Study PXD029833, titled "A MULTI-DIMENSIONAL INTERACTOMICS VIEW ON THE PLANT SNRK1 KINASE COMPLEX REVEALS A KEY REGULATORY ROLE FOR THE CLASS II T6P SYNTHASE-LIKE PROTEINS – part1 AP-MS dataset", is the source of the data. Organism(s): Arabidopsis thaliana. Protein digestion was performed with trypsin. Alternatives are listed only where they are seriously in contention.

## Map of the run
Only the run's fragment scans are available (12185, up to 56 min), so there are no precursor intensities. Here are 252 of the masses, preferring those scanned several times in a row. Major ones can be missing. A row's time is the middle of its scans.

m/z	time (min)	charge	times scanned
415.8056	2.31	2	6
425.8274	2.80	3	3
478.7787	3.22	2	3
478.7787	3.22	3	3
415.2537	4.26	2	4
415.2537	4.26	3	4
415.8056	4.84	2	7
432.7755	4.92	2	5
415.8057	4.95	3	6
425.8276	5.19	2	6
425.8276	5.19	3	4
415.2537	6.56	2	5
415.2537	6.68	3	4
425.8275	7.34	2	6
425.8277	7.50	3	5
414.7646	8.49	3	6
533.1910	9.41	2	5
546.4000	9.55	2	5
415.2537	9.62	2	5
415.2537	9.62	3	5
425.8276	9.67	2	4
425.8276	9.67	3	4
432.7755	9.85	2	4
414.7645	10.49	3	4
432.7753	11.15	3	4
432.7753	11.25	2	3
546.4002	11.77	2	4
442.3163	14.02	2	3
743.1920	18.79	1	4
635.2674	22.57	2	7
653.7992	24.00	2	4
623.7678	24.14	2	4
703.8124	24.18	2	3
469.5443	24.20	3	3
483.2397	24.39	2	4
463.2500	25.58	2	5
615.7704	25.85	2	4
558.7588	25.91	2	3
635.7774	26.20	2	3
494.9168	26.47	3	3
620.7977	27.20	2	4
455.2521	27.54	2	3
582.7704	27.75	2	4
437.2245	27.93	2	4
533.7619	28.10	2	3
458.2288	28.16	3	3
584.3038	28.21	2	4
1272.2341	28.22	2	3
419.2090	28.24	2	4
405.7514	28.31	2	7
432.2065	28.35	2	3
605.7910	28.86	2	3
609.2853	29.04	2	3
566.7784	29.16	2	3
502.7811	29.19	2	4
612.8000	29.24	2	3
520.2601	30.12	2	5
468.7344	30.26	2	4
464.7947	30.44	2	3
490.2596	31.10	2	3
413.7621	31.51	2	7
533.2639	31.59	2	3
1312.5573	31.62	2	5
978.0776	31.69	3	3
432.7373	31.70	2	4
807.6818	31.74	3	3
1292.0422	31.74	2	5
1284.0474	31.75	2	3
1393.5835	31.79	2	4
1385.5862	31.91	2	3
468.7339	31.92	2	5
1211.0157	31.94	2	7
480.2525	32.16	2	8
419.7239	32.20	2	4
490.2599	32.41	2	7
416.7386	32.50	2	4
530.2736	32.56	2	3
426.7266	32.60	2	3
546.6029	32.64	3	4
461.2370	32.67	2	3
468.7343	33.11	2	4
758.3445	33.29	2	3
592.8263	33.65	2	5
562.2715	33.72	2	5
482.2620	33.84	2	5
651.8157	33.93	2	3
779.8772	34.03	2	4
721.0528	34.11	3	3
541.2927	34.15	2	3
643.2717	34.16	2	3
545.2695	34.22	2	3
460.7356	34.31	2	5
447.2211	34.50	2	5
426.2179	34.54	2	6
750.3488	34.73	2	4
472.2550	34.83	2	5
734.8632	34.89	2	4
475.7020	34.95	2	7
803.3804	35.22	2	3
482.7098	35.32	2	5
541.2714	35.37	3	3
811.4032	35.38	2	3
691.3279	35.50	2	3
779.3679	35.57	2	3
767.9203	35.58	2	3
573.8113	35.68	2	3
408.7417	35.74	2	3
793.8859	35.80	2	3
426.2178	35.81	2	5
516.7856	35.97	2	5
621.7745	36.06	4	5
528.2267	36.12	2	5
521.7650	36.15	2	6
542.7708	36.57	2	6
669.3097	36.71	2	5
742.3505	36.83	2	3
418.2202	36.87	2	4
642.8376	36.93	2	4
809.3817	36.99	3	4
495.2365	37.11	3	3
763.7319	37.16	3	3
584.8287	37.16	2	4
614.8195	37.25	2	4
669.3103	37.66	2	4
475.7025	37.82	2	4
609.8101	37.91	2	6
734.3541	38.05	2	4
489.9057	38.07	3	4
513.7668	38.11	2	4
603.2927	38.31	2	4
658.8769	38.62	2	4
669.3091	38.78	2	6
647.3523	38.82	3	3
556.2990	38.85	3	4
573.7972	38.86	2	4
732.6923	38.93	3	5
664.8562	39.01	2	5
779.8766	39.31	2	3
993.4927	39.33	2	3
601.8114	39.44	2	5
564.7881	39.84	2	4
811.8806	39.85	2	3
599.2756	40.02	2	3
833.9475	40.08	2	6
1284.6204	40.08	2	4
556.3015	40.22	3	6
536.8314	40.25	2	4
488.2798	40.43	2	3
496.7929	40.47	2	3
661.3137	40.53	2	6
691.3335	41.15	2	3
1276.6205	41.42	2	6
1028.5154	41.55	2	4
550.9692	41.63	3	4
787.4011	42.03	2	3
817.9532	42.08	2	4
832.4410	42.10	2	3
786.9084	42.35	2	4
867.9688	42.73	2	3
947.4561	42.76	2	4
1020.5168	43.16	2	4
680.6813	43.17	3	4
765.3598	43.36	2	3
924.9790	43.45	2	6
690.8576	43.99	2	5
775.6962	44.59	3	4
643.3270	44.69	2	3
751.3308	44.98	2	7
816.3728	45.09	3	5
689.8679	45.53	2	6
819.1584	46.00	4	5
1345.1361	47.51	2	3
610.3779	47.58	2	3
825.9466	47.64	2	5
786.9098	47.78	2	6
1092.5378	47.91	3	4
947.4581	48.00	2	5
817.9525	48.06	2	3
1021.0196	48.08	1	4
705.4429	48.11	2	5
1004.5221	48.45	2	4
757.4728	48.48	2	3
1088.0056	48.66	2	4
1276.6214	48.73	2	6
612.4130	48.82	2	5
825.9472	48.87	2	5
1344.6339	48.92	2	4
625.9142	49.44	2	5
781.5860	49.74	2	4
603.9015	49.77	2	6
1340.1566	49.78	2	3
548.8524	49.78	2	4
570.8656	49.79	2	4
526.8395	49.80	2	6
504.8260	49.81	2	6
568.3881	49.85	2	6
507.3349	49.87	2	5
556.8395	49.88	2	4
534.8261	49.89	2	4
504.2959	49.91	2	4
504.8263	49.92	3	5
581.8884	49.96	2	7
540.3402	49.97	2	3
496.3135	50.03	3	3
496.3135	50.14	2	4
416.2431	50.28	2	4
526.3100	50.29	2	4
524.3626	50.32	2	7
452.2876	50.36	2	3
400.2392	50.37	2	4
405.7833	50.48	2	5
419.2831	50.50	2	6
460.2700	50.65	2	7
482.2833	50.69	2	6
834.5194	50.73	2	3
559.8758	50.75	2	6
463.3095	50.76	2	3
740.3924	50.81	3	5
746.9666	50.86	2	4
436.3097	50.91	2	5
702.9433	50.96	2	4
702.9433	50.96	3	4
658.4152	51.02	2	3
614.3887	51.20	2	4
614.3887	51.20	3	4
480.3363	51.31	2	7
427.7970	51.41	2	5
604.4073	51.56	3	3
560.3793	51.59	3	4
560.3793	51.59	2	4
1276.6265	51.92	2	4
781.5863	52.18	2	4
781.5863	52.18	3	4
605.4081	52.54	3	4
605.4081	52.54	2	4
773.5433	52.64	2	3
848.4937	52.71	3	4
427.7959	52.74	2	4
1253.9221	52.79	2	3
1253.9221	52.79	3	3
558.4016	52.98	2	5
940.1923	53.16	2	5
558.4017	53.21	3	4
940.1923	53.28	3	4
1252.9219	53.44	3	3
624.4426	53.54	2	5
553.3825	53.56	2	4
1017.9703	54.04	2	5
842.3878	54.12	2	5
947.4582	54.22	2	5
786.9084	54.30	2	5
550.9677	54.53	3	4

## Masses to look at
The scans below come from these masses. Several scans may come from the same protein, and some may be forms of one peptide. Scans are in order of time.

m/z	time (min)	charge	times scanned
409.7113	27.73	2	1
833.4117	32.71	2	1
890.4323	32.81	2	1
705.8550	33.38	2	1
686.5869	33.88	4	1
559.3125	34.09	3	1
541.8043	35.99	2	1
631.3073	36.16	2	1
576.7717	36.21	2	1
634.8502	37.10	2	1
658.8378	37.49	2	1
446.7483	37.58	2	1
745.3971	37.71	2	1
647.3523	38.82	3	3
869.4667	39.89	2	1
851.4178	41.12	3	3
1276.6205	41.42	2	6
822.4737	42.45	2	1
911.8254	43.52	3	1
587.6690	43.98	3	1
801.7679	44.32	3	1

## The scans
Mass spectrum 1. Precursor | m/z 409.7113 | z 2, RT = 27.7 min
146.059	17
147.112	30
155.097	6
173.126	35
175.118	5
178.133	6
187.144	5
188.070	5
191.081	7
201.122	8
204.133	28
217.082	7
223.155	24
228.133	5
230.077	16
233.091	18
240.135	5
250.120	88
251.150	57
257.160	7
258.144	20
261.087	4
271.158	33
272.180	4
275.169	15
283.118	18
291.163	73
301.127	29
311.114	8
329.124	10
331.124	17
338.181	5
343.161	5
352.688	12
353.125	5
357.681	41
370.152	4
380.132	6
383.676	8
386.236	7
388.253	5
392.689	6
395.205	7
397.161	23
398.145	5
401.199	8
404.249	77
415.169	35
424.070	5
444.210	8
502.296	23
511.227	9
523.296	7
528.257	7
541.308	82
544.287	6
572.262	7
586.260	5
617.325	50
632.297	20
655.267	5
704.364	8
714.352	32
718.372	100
Fragment annotation:
mz,ion
147.112,y1
173.126,int LS-CO
201.122,int LS
204.133,y2
223.155,int HL-CO
240.135,int LSG-H2O
250.120,a2
251.150,int HL
258.144,int LSG
261.087,b2-NH3
271.158,y5(2+)
291.163,y3
301.127,int YH
338.181,int HLS
352.688,y6(2+)
386.236,y4-H2O
395.205,int HLSG
397.161,b3-H2O
398.145,b3-NH3
401.199,parent-NH3(2+)
404.249,y4
415.169,b3
511.227,b4-NH3
523.296,y5-H2O
528.257,b4
541.308,y5
704.364,y6
First choice: NYHLSGK
Estimated probability: 99%
Other possibilities: -
From: Cleavage and polyadenylation specificity factor subunit 2 (CPSF100, Q9LKF9)

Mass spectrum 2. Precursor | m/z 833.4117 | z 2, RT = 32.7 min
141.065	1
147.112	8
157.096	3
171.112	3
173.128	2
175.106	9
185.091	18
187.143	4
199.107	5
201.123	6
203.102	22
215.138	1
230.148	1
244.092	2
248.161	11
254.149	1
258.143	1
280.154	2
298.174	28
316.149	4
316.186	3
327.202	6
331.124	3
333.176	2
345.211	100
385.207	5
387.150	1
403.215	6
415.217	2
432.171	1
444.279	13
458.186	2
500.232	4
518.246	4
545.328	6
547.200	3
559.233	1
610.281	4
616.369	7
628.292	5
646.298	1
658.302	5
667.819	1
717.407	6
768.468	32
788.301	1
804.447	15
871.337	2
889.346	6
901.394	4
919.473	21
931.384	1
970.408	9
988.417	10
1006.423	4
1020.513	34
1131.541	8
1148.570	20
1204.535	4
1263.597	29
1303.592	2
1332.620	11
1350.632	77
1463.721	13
Fragment annotation:
mz,ion
147.112,y1
171.112,int PT-CO
173.128,int IS-CO
175.106,a2
185.091,b2-H2O
187.143,int TI-CO
199.107,int PT
201.123,int IS
203.102,b2
215.138,int TI
230.148,y2-H2O
244.092,int DQ
248.161,y2
298.174,b3-H2O
316.149,int ISD
316.186,b3
327.202,y3-H2O
331.124,int SDQ
345.211,y3
385.207,b4-H2O
403.215,b4
432.171,int SDQT
444.279,y4
500.232,b5-H2O
518.246,b5
545.328,y5
616.369,y6
628.292,b6-H2O
646.298,b6
717.407,y7
804.447,y8
919.473,y9
931.384,b9-H2O
1020.513,y10
1131.541,y11-NH3
1148.570,y11
1204.535,b12-H2O
1263.597,y12
1303.592,b13-H2O
1332.620,y13-H2O
1350.632,y13
1463.721,y14
First choice: TTISDQTDSTATVPTK
Estimated probability: 99%
Other possibilities: -
From: Alpha,alpha-trehalose-phosphate synthase [UDP-forming] 5 (TPS5, O23617)

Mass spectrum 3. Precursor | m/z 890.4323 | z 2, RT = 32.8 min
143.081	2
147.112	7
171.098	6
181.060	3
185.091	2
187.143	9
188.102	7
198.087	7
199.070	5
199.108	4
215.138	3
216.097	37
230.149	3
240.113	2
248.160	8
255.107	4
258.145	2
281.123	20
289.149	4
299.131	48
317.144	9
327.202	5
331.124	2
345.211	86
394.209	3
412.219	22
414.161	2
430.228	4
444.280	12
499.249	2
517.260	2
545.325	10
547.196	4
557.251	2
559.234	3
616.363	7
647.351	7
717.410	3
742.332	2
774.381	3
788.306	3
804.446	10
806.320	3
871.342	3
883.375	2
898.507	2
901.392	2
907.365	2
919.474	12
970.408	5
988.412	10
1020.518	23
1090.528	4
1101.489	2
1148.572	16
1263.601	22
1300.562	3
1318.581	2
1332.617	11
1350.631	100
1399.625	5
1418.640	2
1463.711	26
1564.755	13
Against scan 2, this peptide measures about 114.04 Da heavier. Shared peaks include that scan's y7, y8, y9, y10, y11, y12, y13 and y14. Moved by the same mass: scan 2's b2 to 317.144 (b3 here), b3 to 430.228 (b4 here), b4 to 517.260 (b5 here).
Fragment annotation:
mz,ion
147.112,y1
187.143,int TI-CO
188.102,a2
198.087,b2-H2O
199.070,b2-NH3
199.108,int PT
215.138,int TI
216.097,b2
230.149,y2-H2O
248.160,y2
289.149,a3
299.131,b3-H2O
317.144,b3
327.202,y3-H2O
331.124,int SDQ
345.211,y3
394.209,y8-NH3(2+)
412.219,b4-H2O
430.228,b4
444.280,y4
499.249,b5-H2O
517.260,b5
545.325,y5
616.363,y6
717.410,y7
742.332,b7-H2O
804.446,y8
919.474,y9
1020.518,y10
1148.572,y11
1263.601,y12
1318.581,b13-H2O
1332.617,y13-H2O
1350.631,y13
1463.711,y14
1564.755,y15
First choice: NTTISDQTDSTATVPTK
Estimated probability: 99%
Other possibilities: -
From: Alpha,alpha-trehalose-phosphate synthase [UDP-forming] 5 (TPS5, O23617)

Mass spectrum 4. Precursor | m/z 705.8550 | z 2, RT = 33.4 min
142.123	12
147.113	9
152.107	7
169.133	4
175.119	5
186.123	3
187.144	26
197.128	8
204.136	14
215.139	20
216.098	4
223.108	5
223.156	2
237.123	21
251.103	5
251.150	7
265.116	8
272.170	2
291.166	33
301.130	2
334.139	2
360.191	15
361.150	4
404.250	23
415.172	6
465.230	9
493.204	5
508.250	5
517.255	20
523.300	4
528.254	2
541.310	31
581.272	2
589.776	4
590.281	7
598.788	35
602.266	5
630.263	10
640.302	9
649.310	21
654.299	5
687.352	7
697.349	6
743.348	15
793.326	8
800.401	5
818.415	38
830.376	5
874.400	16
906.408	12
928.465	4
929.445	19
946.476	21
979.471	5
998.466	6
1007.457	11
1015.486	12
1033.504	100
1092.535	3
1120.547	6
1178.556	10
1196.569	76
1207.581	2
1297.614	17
Relative to scan 1, the neutral mass is about 592.29 Da heavier. Recurring here: that scan's y1, y2, y3, y4 and y5. Shifted by that mass: scan 1's b3 to 1007.457 (b8 here), b4 to 1120.547 (b9 here).
Fragment annotation:
mz,ion
147.113,y1
186.123,y2-H2O
187.144,a2
197.128,b2-H2O
204.136,y2
215.139,b2
216.098,int SQ
223.108,int YS-CO
223.156,int HL-CO
237.123,int TY-CO
251.103,int YS
251.150,int HL
265.116,int TY
291.166,y3
301.130,int YH
360.191,b3-H2O
404.250,y4
415.172,int NYH
465.230,b4
493.204,int YSQN
508.250,y9-H2O(2+)
517.255,y9(2+)
523.300,y5-H2O
528.254,int NYHL
541.310,y5
590.281,y10-NH3(2+)
598.788,y10(2+)
640.302,y11-H2O(2+)
649.310,y11(2+)
687.352,y6-NH3
800.401,y7-H2O
818.415,y7
928.465,y8-H2O
929.445,y8-NH3
946.476,y8
1007.457,b8
1015.486,y9-H2O
1033.504,y9
1120.547,b9
1178.556,y10-H2O
1196.569,y10
1207.581,b10
1297.614,y11
First choice: LTYSQNYHLSGK
Estimated probability: 99%
Other possibilities: -
From: Cleavage and polyadenylation specificity factor subunit 2 (CPSF100, Q9LKF9)

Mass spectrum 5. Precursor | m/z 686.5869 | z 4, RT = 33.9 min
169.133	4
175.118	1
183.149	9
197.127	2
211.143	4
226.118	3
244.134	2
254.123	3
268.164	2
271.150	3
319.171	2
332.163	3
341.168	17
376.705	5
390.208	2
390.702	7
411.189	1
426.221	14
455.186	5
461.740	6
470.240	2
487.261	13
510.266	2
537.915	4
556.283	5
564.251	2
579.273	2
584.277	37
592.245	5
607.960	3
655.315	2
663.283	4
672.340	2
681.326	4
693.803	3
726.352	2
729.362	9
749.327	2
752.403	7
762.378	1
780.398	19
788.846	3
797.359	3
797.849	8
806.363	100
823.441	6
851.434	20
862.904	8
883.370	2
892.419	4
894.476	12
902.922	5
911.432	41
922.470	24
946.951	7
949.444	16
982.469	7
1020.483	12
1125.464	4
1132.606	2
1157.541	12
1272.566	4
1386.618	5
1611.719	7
Fragment annotation:
mz,ion
169.133,int PV-CO
175.118,y1
183.149,int PL-CO
197.127,int PV
211.143,int PL
226.118,int PQ
244.134,y5(2+)
254.123,b2-NH3
268.164,int PVA
271.150,b2
319.171,y3
332.163,b6-H2O(2+)
341.168,b6(2+)
390.208,y4
390.702,b7(2+)
411.189,int PSEP
426.221,b8(2+)
455.186,int PQND
461.740,b9(2+)
487.261,y5
510.266,b10(2+)
537.915,y16(3+)
556.283,a5
579.273,y12(2+)
584.277,b5
592.245,int PQNDH
607.960,y18(3+)
655.315,y20(3+)
663.283,int PQNDHA
672.340,y7
681.326,b6
693.803,y14(2+)
729.362,y8
749.327,y15-NH3(2+)
752.403,a7
780.398,b7
797.359,y16-H2O(2+)
797.849,y16-NH3(2+)
806.363,y16(2+)
823.441,a8
851.434,b8
862.904,y17(2+)
892.419,y9
894.476,a9
902.922,y18-NH3(2+)
911.432,y18(2+)
922.470,b9
946.951,y19(2+)
949.444,y10
982.469,y20(2+)
1020.483,y11
1132.606,b11
1157.541,y12
1272.566,y13
1386.618,y14
1611.719,y16
First choice: NRPSEPVAAPLPQNDHAGYGGQPAGSR
Estimated probability: 99%
Other possibilities: -
From: DEAD-box ATP-dependent RNA helicase 11 (RH11, Q8LA13)

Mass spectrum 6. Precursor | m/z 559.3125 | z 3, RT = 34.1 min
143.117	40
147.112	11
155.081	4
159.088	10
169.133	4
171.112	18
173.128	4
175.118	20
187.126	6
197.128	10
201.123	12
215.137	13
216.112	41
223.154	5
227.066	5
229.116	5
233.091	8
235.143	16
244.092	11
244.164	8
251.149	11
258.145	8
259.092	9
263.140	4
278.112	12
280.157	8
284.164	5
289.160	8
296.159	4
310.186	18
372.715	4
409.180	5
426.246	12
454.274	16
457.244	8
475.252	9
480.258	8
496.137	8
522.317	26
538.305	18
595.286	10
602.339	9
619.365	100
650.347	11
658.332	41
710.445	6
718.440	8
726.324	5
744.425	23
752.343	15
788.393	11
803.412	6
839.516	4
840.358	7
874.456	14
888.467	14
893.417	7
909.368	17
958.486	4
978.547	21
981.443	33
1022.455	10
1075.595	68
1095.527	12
Fragment annotation:
mz,ion
143.117,a2
171.112,b2
175.118,y1
258.145,b3
310.186,y5(2+)
457.244,int PPYV
522.317,y4
538.305,y9(2+)
602.339,y5-NH3
619.365,y5
718.440,y6
958.486,b9
978.547,y8
1075.595,y9
First choice: AVSQSKPPYVPPHLR
Estimated probability: 99%
Other possibilities: -
From: DEAD-box ATP-dependent RNA helicase 11 (RH11, Q8LA13)

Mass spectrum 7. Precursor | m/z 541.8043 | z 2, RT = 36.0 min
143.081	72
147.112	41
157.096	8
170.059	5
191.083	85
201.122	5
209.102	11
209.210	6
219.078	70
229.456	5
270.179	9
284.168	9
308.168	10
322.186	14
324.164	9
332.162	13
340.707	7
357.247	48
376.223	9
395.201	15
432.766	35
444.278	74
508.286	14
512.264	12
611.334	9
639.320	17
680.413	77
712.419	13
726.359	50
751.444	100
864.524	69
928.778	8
Fragment annotation:
mz,ion
147.112,y1
191.083,a2
209.102,int AH
219.078,b2
308.168,int AHV
322.186,int IAH
324.164,int HVS
332.162,b3
340.707,y6(2+)
357.247,y3
376.223,y7(2+)
395.201,int AHVS
432.766,y8(2+)
444.278,y4
611.334,a6
639.320,b6
680.413,y6
726.359,b7
751.444,y7
864.524,y8
First choice: SMIAHVSPLK
Estimated probability: 99%
Other possibilities: -
From: Cleavage and polyadenylation specificity factor subunit 2 (CPSF100, Q9LKF9)

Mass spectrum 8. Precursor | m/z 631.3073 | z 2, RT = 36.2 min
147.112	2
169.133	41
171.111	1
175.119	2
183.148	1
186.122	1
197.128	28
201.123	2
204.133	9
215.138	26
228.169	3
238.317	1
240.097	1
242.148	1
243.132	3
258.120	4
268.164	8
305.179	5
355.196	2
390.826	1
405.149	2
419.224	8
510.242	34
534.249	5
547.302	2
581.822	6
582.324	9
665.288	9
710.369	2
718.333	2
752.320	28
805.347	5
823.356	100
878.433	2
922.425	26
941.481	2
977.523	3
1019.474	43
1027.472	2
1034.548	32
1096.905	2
Fragment annotation:
mz,ion
147.112,y1
169.133,int PV-CO
171.111,int VA
186.122,y2-H2O
197.128,int PV
204.133,y2
215.138,a2
243.132,b2
268.164,int PVA
305.179,y3
355.196,int PVAS
419.224,y4
510.242,y10(2+)
534.249,y5
665.288,y6
752.320,y7
805.347,y8-H2O
823.356,y8
922.425,y9
1019.474,y10
First choice: EIPVASMDNTGK
Estimated probability: 99%
Other possibilities: -
From: Coatomer subunit beta'-2 (At1g52360, Q9C827)

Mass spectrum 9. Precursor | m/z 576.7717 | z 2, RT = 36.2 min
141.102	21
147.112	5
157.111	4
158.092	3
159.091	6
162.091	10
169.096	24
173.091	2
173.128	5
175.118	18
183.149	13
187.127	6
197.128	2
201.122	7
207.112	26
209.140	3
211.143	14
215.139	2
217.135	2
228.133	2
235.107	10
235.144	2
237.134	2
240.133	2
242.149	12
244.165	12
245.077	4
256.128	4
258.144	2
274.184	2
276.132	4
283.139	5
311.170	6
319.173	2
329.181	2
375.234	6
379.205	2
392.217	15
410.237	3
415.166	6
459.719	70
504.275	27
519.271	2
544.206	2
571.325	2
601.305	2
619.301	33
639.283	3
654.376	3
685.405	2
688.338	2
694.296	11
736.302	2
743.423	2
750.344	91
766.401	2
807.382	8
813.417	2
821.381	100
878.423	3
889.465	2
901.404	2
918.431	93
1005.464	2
Fragment annotation:
mz,ion
141.102,int PA-CO
158.092,y1-NH3
169.096,int PA
173.128,int TV-CO
175.118,y1
201.122,int TV
207.112,a2
235.107,b2
245.077,int DE
256.128,int SPA
274.184,y2
375.234,y3
415.166,int PAMD
459.719,y8(2+)
504.275,y4
544.206,int PAMDE
619.301,y5
750.344,y6
821.381,y7
901.404,y8-NH3
918.431,y8
1005.464,y9
First choice: FSPAMDETVR
Estimated probability: 99%
Other possibilities: -
From: GBF-interacting protein 1 N-terminal domain-containing protein (Q9LVK1)

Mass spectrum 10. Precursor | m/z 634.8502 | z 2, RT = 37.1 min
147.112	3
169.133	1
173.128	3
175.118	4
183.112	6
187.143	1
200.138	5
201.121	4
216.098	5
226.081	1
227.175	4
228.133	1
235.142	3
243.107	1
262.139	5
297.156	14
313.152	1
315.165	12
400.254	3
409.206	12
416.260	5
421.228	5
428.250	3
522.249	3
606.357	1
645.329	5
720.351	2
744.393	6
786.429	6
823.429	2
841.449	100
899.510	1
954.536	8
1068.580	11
Fragment annotation:
mz,ion
173.128,a2
175.118,y1
183.112,b2-H2O
200.138,int NL-CO
201.121,b2
216.098,int TN
228.133,int NL
297.156,b3-H2O
315.165,b3
400.254,a4
416.260,y3
421.228,y7(2+)
428.250,b4
606.357,b6-H2O
645.329,y5
744.393,y6
841.449,y7
954.536,y8
1068.580,y9
First choice: VTNLPVNDQIR
Estimated probability: 99%
Other possibilities: -
From: DNA replication licensing factor MCM2 (MCM2, Q9LPD9)

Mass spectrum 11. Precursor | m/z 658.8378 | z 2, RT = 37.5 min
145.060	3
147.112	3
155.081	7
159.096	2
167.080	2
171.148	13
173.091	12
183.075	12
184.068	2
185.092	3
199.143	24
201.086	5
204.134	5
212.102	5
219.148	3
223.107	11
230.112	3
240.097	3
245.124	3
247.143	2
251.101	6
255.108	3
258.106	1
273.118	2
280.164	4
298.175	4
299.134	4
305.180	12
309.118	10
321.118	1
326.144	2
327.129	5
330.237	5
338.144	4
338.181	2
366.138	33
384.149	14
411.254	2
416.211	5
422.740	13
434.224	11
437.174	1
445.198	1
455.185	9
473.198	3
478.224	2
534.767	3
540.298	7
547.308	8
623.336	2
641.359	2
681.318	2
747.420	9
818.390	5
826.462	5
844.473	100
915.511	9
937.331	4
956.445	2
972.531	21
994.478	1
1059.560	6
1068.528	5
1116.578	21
Fragment annotation:
mz,ion
145.060,int GS
147.112,y1
167.080,int PS-H2O
173.091,a2
183.075,b2-H2O
185.092,int PS
201.086,b2
204.134,y2
230.112,a3
240.097,b3-H2O
258.106,b3
273.118,int AGSG
280.164,int PSL-H2O
298.175,int PSL
305.180,y3
327.129,b4-H2O
384.149,b5-H2O
411.254,int PSLL
416.211,y4-H2O
422.740,y8(2+)
434.224,y4
455.185,b6-H2O
473.198,b6
540.298,int PSLLE
547.308,y5
747.420,y7
826.462,y8-H2O
844.473,y8
915.511,y9
972.531,y10
994.478,b11-H2O
1059.560,y11
1116.578,y12
First choice: EAGSGAPSLLETGK
Estimated probability: 99%
Other possibilities: -
From: DUF7798 domain-containing protein (At2g15860, A0A178VMJ6)

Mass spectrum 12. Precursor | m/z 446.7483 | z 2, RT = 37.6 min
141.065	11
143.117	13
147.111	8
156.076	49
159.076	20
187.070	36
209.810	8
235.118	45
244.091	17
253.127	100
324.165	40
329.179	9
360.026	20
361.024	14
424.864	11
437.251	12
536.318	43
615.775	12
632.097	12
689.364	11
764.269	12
Fragment annotation:
mz,ion
156.076,y1
159.076,a2
187.070,b2
235.118,y2-H2O
244.091,b3
253.127,y2
324.165,y3
437.251,y4
536.318,y5
First choice: GEGIVIAPH
Estimated probability: 99%
Other possibilities: -
From: Cleavage and polyadenylation specificity factor subunit 2 (CPSF100, Q9LKF9)

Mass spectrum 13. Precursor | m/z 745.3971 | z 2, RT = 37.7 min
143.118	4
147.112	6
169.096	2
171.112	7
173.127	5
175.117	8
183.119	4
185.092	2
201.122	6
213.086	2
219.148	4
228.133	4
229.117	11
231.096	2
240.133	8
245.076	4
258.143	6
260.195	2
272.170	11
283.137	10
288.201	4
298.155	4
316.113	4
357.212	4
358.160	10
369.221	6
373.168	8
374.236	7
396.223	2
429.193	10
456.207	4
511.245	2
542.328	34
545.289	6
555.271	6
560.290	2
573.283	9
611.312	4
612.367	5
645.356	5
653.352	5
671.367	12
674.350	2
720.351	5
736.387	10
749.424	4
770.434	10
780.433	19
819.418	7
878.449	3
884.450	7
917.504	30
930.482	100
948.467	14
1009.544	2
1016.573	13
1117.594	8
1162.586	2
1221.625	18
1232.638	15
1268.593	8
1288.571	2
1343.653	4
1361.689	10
Fragment annotation:
mz,ion
147.112,y1
169.096,int PA
173.127,int TV-CO
201.122,int TV
228.133,int NI
229.117,int VE
240.133,b2-H2O
245.076,int ED
258.143,b2
260.195,y2
283.137,int PAN
357.212,y3-NH3
373.168,b3
374.236,y3
396.223,int PANI
456.207,b4-H2O
542.328,y5
545.289,a5
555.271,b5-H2O
573.283,b5
653.352,y6-H2O
671.367,y6
720.351,b6
736.387,parent-H2O(2+)
770.434,y7
819.418,b7
917.504,y8
948.467,b8
1016.573,y9
1232.638,y11
1361.689,y12
First choice: KEDTVFVEPANIK
Estimated probability: 99%
Other possibilities: -
From: GBF-interacting protein 1 N-terminal domain-containing protein (Q9LVK1)

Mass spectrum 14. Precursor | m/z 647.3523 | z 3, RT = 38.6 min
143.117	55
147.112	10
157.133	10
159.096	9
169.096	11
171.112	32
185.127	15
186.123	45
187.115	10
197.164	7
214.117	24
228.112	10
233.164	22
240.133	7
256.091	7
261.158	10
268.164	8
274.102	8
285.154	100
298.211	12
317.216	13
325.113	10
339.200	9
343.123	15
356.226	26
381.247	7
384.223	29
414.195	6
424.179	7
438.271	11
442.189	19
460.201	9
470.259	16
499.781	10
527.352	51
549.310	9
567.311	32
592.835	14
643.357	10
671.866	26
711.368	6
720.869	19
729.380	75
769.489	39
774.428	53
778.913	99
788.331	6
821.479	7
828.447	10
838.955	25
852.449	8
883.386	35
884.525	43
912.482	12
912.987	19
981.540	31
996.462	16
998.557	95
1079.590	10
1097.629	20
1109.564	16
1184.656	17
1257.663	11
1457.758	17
Fragment annotation:
mz,ion
147.112,y1
233.164,a2
261.158,b2
339.200,y6-H2O(2+)
470.259,y4
567.311,y5
643.357,b5
774.428,y13(2+)
838.955,y14(2+)
912.482,y15(2+)
912.987,y15(2+)+i
1079.590,b9
First choice: LFEPRPPLEYKPPPEK as its M+3 isotope
Estimated probability: 90%
Other possibilities: -
From: U1 small nuclear ribonucleoprotein 70 kDa (RNU1, Q42404)

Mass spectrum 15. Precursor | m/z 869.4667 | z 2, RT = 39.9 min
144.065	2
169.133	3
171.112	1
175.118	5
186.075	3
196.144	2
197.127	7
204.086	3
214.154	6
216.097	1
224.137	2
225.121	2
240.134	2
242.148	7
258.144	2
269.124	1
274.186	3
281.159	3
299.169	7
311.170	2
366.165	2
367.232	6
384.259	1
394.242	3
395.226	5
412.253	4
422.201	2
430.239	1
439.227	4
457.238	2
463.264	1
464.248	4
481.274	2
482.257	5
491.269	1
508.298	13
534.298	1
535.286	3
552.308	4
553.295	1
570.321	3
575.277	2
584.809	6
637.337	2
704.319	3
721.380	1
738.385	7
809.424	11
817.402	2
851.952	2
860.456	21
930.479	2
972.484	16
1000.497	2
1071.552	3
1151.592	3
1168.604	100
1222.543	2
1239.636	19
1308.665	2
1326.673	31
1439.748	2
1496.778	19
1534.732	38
Fragment annotation:
mz,ion
169.133,int PV-CO
171.112,int LG
175.118,y1
197.127,int PV
214.154,a2
224.137,b2-H2O
225.121,b2-NH3
240.134,int GLS-H2O
242.148,b2
258.144,int GLS
281.159,b3-H2O
299.169,b3
384.259,a4
394.242,b4-H2O
395.226,b4-NH3
412.253,b4
481.274,b5-H2O
482.257,b5-NH3
491.269,y4-NH3
508.298,y4
552.308,b6-H2O
553.295,b6-NH3
570.321,b6
584.809,y10(2+)
637.337,y5
738.385,y6
809.424,y7
860.456,parent-H2O(2+)
972.484,y8
1071.552,y9
1168.604,y10
1239.636,y11
1308.665,y12-H2O
1326.673,y12
1439.748,y13
1496.778,y14
First choice: QLGLSAPVYATEPVHR
Estimated probability: 99%
Other possibilities: -
From: Cleavage and polyadenylation specificity factor subunit 2 (CPSF100, Q9LKF9)

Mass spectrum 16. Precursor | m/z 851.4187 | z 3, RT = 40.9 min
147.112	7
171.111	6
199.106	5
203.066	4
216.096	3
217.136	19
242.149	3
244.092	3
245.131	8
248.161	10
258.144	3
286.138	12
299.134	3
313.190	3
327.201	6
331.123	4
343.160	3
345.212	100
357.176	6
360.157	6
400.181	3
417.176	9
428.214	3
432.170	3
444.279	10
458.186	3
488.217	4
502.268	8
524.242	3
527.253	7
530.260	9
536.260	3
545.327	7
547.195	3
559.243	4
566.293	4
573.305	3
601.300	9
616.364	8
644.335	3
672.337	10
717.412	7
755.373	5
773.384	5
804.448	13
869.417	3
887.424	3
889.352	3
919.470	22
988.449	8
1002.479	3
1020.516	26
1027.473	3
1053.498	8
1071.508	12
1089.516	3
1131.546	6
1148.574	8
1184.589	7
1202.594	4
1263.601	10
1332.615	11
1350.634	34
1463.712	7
Compared with scan 3, the neutral mass is about 772.38 Da heavier. Recurring here: that scan's y7, y8, y9, y10, y11, y12, y13 and y14. Shifted by that mass: that scan's b3 to 1089.516 (b11 here), b4 to 1202.594 (b12 here).
Fragment annotation:
mz,ion
147.112,y1
171.111,int GL
199.106,int PT
203.066,int SD
216.096,int TN
217.136,a2
242.149,int GLA
244.092,int DQ
245.131,b2
248.161,y2
286.138,int LDG
327.201,y3-H2O
331.123,int SDQ
345.212,y3
357.176,int DGLA
360.157,b3
417.176,b4
432.170,int SDQT
444.279,y4
502.268,a5
530.260,b5
545.327,y5
573.305,a6
601.300,b6
616.364,y6
672.337,b7
717.412,y7
755.373,b8-H2O
773.384,b8
804.448,y8
869.417,b9-H2O
887.424,b9
919.470,y9
1020.516,y10
1071.508,b11-H2O
1089.516,b11
1131.546,y11-NH3
1148.574,y11
1184.589,b12-H2O
1202.594,b12
1263.601,y12
1332.615,y13-H2O
1350.634,y13
1463.712,y14
First choice: MLDGLAATNTTISDQTDSTATVPTK
Estimated probability: 99%
Other possibilities: -
From: Alpha,alpha-trehalose-phosphate synthase [UDP-forming] 5 (TPS5, O23617)

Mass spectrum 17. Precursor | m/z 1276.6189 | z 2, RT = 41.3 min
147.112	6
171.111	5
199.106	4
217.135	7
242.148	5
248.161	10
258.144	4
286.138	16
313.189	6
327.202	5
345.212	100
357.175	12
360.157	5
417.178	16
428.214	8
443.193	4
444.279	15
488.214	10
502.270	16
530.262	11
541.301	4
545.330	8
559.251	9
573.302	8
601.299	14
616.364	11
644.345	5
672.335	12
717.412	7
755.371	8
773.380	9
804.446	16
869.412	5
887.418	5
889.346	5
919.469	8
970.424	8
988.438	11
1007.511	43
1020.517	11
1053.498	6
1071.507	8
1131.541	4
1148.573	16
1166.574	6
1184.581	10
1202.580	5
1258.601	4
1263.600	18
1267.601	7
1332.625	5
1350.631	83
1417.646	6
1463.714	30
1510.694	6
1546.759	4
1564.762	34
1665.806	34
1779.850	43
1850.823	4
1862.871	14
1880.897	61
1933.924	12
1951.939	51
Same neutral mass as scan 16, at another charge and at about the same time. Shared peaks include that scan's y7, y8, y9, y10, y11, y12, y13 and y14.
Fragment annotation:
mz,ion
147.112,y1
171.111,int GL
199.106,int PT
217.135,a2
242.148,int GLA
248.161,y2
286.138,int LDG
327.202,y3-H2O
345.212,y3
357.175,int DGLA
360.157,b3
417.178,b4
444.279,y4
502.270,a5
530.262,b5
545.330,y5
573.302,a6
601.299,b6
616.364,y6
644.345,a7
672.335,b7
717.412,y7
755.371,b8-H2O
773.380,b8
804.446,y8
869.412,b9-H2O
887.418,b9
919.469,y9
1020.517,y10
1071.507,b11-H2O
1131.541,y11-NH3
1148.573,y11
1202.580,y24-NH3(2+)
1263.600,y12
1267.601,parent-H2O(2+)
1332.625,y13-H2O
1350.631,y13
1463.714,y14
1546.759,y15-H2O
1564.762,y15
1665.806,y16
1779.850,y17
1880.897,y18
1933.924,y19-H2O
1951.939,y19
First choice: MLDGLAATNTTISDQTDSTATVPTK
Estimated probability: 99%
Other possibilities: -
From: Alpha,alpha-trehalose-phosphate synthase [UDP-forming] 5 (TPS5, O23617)

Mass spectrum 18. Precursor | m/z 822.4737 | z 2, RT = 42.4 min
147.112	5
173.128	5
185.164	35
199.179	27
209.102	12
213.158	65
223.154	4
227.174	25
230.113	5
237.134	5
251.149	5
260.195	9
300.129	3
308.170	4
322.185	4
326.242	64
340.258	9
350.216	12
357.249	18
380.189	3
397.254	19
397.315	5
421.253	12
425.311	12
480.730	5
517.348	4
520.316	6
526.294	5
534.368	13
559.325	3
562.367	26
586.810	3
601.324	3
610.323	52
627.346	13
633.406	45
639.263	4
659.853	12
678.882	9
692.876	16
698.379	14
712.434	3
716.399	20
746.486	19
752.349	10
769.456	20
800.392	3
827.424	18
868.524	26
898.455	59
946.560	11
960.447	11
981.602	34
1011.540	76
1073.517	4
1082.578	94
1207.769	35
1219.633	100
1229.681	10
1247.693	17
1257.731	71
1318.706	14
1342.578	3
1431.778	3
Fragment annotation:
mz,ion
147.112,y1
185.164,a2
209.102,int HA
213.158,b2
223.154,int HL-CO
237.134,int VH
251.149,int HL
260.195,y2
308.170,int VHA
322.185,int HAI
326.242,b3
350.216,int LVH
380.189,int EHL
397.254,y3
397.315,a4
421.253,int LVHA
425.311,b4
526.294,y4
562.367,b5
601.324,y11-H2O(2+)
610.323,y11(2+)
627.346,y5
633.406,b6
659.853,y12(2+)
692.876,b13(2+)
698.379,y6
716.399,y13(2+)
746.486,b7
827.424,y7
898.455,y8
946.560,b9
1011.540,y9
1082.578,y10
1219.633,y11
1229.681,b12-H2O
1247.693,b12
1318.706,y12
1431.778,y13
First choice: LVLVHAIAEATEHLK
Estimated probability: 99%
Other possibilities: -
From: Cleavage and polyadenylation specificity factor subunit 2 (CPSF100, Q9LKF9)

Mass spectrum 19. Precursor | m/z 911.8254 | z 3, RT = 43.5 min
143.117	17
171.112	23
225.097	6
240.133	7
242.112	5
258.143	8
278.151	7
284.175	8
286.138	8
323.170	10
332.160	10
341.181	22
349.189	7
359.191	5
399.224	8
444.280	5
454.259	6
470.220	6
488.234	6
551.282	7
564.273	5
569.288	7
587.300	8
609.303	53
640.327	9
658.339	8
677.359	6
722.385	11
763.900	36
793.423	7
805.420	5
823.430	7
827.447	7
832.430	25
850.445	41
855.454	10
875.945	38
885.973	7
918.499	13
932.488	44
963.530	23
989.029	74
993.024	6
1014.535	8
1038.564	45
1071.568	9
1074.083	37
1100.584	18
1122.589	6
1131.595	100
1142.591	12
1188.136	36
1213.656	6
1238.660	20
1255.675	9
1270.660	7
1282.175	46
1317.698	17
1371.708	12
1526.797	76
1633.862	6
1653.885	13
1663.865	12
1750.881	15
Fragment annotation:
mz,ion
143.117,a2
171.112,b2
225.097,int SH
240.133,b3-H2O
258.143,b3
278.151,y2
286.138,int DAV
332.160,y3-NH3
341.181,b4-H2O
349.189,y3
359.191,b4
399.224,int IDAV
454.259,b5-H2O
564.273,int PDTLH
569.288,b6-H2O
587.300,b6
609.303,y5
640.327,b7-H2O
658.339,b7
677.359,int PDTLHI
722.385,y6
763.900,y14(2+)
793.423,y7
823.430,y15-H2O(2+)
832.430,y15(2+)
850.445,y8
875.945,y16(2+)
885.973,b17(2+)
932.488,y17(2+)
963.530,y9
989.029,y18(2+)
1038.564,y19(2+)
1074.083,y20(2+)
1100.584,y10
1122.589,y21-H2O(2+)
1131.595,y21(2+)
1188.136,y22(2+)
1238.660,y23(2+)
1282.175,y24(2+)
1317.698,y25(2+)
1526.797,y14
1633.862,b16
1663.865,y15
1750.881,y16
First choice: VASTIDAVLLSHPDTLHIGALPYAMK
Estimated probability: 99%
Other possibilities: -
From: Cleavage and polyadenylation specificity factor subunit 2 (CPSF100, Q9LKF9)

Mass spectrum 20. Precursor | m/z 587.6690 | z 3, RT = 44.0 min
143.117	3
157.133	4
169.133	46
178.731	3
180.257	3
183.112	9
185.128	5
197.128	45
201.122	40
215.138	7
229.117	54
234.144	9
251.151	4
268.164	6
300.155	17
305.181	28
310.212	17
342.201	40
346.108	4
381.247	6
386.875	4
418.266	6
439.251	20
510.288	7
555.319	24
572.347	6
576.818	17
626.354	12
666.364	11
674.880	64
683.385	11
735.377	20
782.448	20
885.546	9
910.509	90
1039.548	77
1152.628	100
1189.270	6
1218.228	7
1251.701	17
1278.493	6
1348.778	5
Fragment annotation:
mz,ion
157.133,int IA-CO
169.133,int PV-CO
185.128,int IA
197.128,int PV
201.122,a2
229.117,b2
234.144,y2
251.151,int HI
268.164,int APV
300.155,int DIA
305.181,y3
310.212,int PVL
342.201,b3
381.247,int IAPV
418.266,y4
439.251,int PVLE
510.288,b5
555.319,y5
576.818,y11(2+)
626.354,y12(2+)
674.880,y13(2+)
683.385,y6
782.448,y7
910.509,y9
1039.548,y10
1152.628,y11
1251.701,y12
First choice: IDIAPVLEGAVQHIASK
Estimated probability: 99%
Other possibilities: -
From: Actin-related protein 7 (ARP7, Q8L4Y5)

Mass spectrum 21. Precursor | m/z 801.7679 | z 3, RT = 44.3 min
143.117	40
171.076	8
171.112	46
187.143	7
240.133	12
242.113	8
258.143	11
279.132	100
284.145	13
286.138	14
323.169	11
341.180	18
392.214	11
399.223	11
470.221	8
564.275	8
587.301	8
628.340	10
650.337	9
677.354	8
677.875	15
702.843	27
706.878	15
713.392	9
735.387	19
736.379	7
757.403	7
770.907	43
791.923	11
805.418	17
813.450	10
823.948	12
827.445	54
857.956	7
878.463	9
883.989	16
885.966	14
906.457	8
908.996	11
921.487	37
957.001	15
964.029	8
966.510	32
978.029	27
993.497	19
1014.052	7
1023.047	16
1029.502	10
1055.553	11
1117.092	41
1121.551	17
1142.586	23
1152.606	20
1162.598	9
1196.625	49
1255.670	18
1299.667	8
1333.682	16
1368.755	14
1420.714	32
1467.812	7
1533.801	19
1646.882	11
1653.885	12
Compared with scan 19, this peptide measures about 330.17 Da lighter. The peaks in common include scan 19's b2, b3, b6 and b17(2+). Moved by the same mass: scan 19's y5 to 279.132 (y2 here), y6 to 392.214 (y3 here), y14 to 1196.625 (y11 here), y15 to 1333.682 (y12 here), y16 to 1420.714 (y13 here).
Fragment annotation:
mz,ion
143.117,a2
171.112,b2
240.133,b3-H2O
258.143,b3
279.132,y2
286.138,int DAV
341.180,b4-H2O
392.214,y3
399.223,int IDAV
564.275,int PDTLH
587.301,b6
677.354,int PDTLHI
757.403,b8
823.948,y15(2+)
885.966,b17(2+)
908.996,y17(2+)
966.510,y18(2+)
1014.052,y19-H2O(2+)
1023.047,y19(2+)
1117.092,y21(2+)
1152.606,y22(2+)
1196.625,y11
1333.682,y12
1420.714,y13
1533.801,y14
1646.882,y15
First choice: VASTIDAVLLSHPDTLHIGALPY
Estimated probability: 99%
Other possibilities: -
From: Cleavage and polyadenylation specificity factor subunit 2 (CPSF100, Q9LKF9)

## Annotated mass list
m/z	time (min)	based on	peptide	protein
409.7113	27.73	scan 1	NYHLSGK	CPSF100
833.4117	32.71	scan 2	TTISDQTDSTATVPTK	TPS5
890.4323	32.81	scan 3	NTTISDQTDSTATVPTK	TPS5
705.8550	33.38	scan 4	LTYSQNYHLSGK	CPSF100
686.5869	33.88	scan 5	NRPSEPVAAPLPQNDHAGYGGQPAGSR	RH11
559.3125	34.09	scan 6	AVSQSKPPYVPPHLR	RH11
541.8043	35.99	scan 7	SMIAHVSPLK	CPSF100
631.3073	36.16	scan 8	EIPVASMDNTGK	At1g52360
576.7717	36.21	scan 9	FSPAMDETVR	GBF-interacting protein 1 N-terminal domain-containing protein (Q9LVK1)
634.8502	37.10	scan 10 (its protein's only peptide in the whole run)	VTNLPVNDQIR	MCM2 (rests on one peptide)
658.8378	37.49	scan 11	EAGSGAPSLLETGK	DUF7798 domain-containing protein (A0A178VMJ6)
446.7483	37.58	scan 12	GEGIVIAPH	CPSF100
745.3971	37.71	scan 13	KEDTVFVEPANIK	GBF-interacting protein 1 N-terminal domain-containing protein (Q9LVK1)
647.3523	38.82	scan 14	LFEPRPPLEYKPPPEK as its M+3 isotope	RNU1
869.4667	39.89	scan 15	QLGLSAPVYATEPVHR	CPSF100
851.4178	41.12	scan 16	MLDGLAATNTTISDQTDSTATVPTK	TPS5
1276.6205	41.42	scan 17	MLDGLAATNTTISDQTDSTATVPTK	TPS5
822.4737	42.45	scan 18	LVLVHAIAEATEHLK	CPSF100
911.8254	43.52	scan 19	VASTIDAVLLSHPDTLHIGALPYAMK	CPSF100
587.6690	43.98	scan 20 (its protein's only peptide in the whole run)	IDIAPVLEGAVQHIASK	ARP7 (rests on one peptide)
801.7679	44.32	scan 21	VASTIDAVLLSHPDTLHIGALPY	CPSF100

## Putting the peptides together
- Scans 1, 4, 7, 12, 15, 18, 19 and 21: 8 peptides of Cleavage and polyadenylation specificity factor subunit 2 (CPSF100, Q9LKF9). These scans cover residues 51-92, 129-149 and 555-579 of its 739 residues.
- Scans 2, 3, 16 and 17: 3 peptides of Alpha,alpha-trehalose-phosphate synthase [UDP-forming] 5 (TPS5, O23617). These scans cover residues 835-859 of its 862 residues.
- Scans 5 and 6: 2 peptides of DEAD-box ATP-dependent RNA helicase 11 (RH11, Q8LA13). These scans cover residues 14-55 of its 612 residues.
- Scans 9 and 13: 2 peptides of GBF-interacting protein 1 N-terminal domain-containing protein (Q9LVK1). These scans cover residues 73-85 and 565-574 of its 870 residues.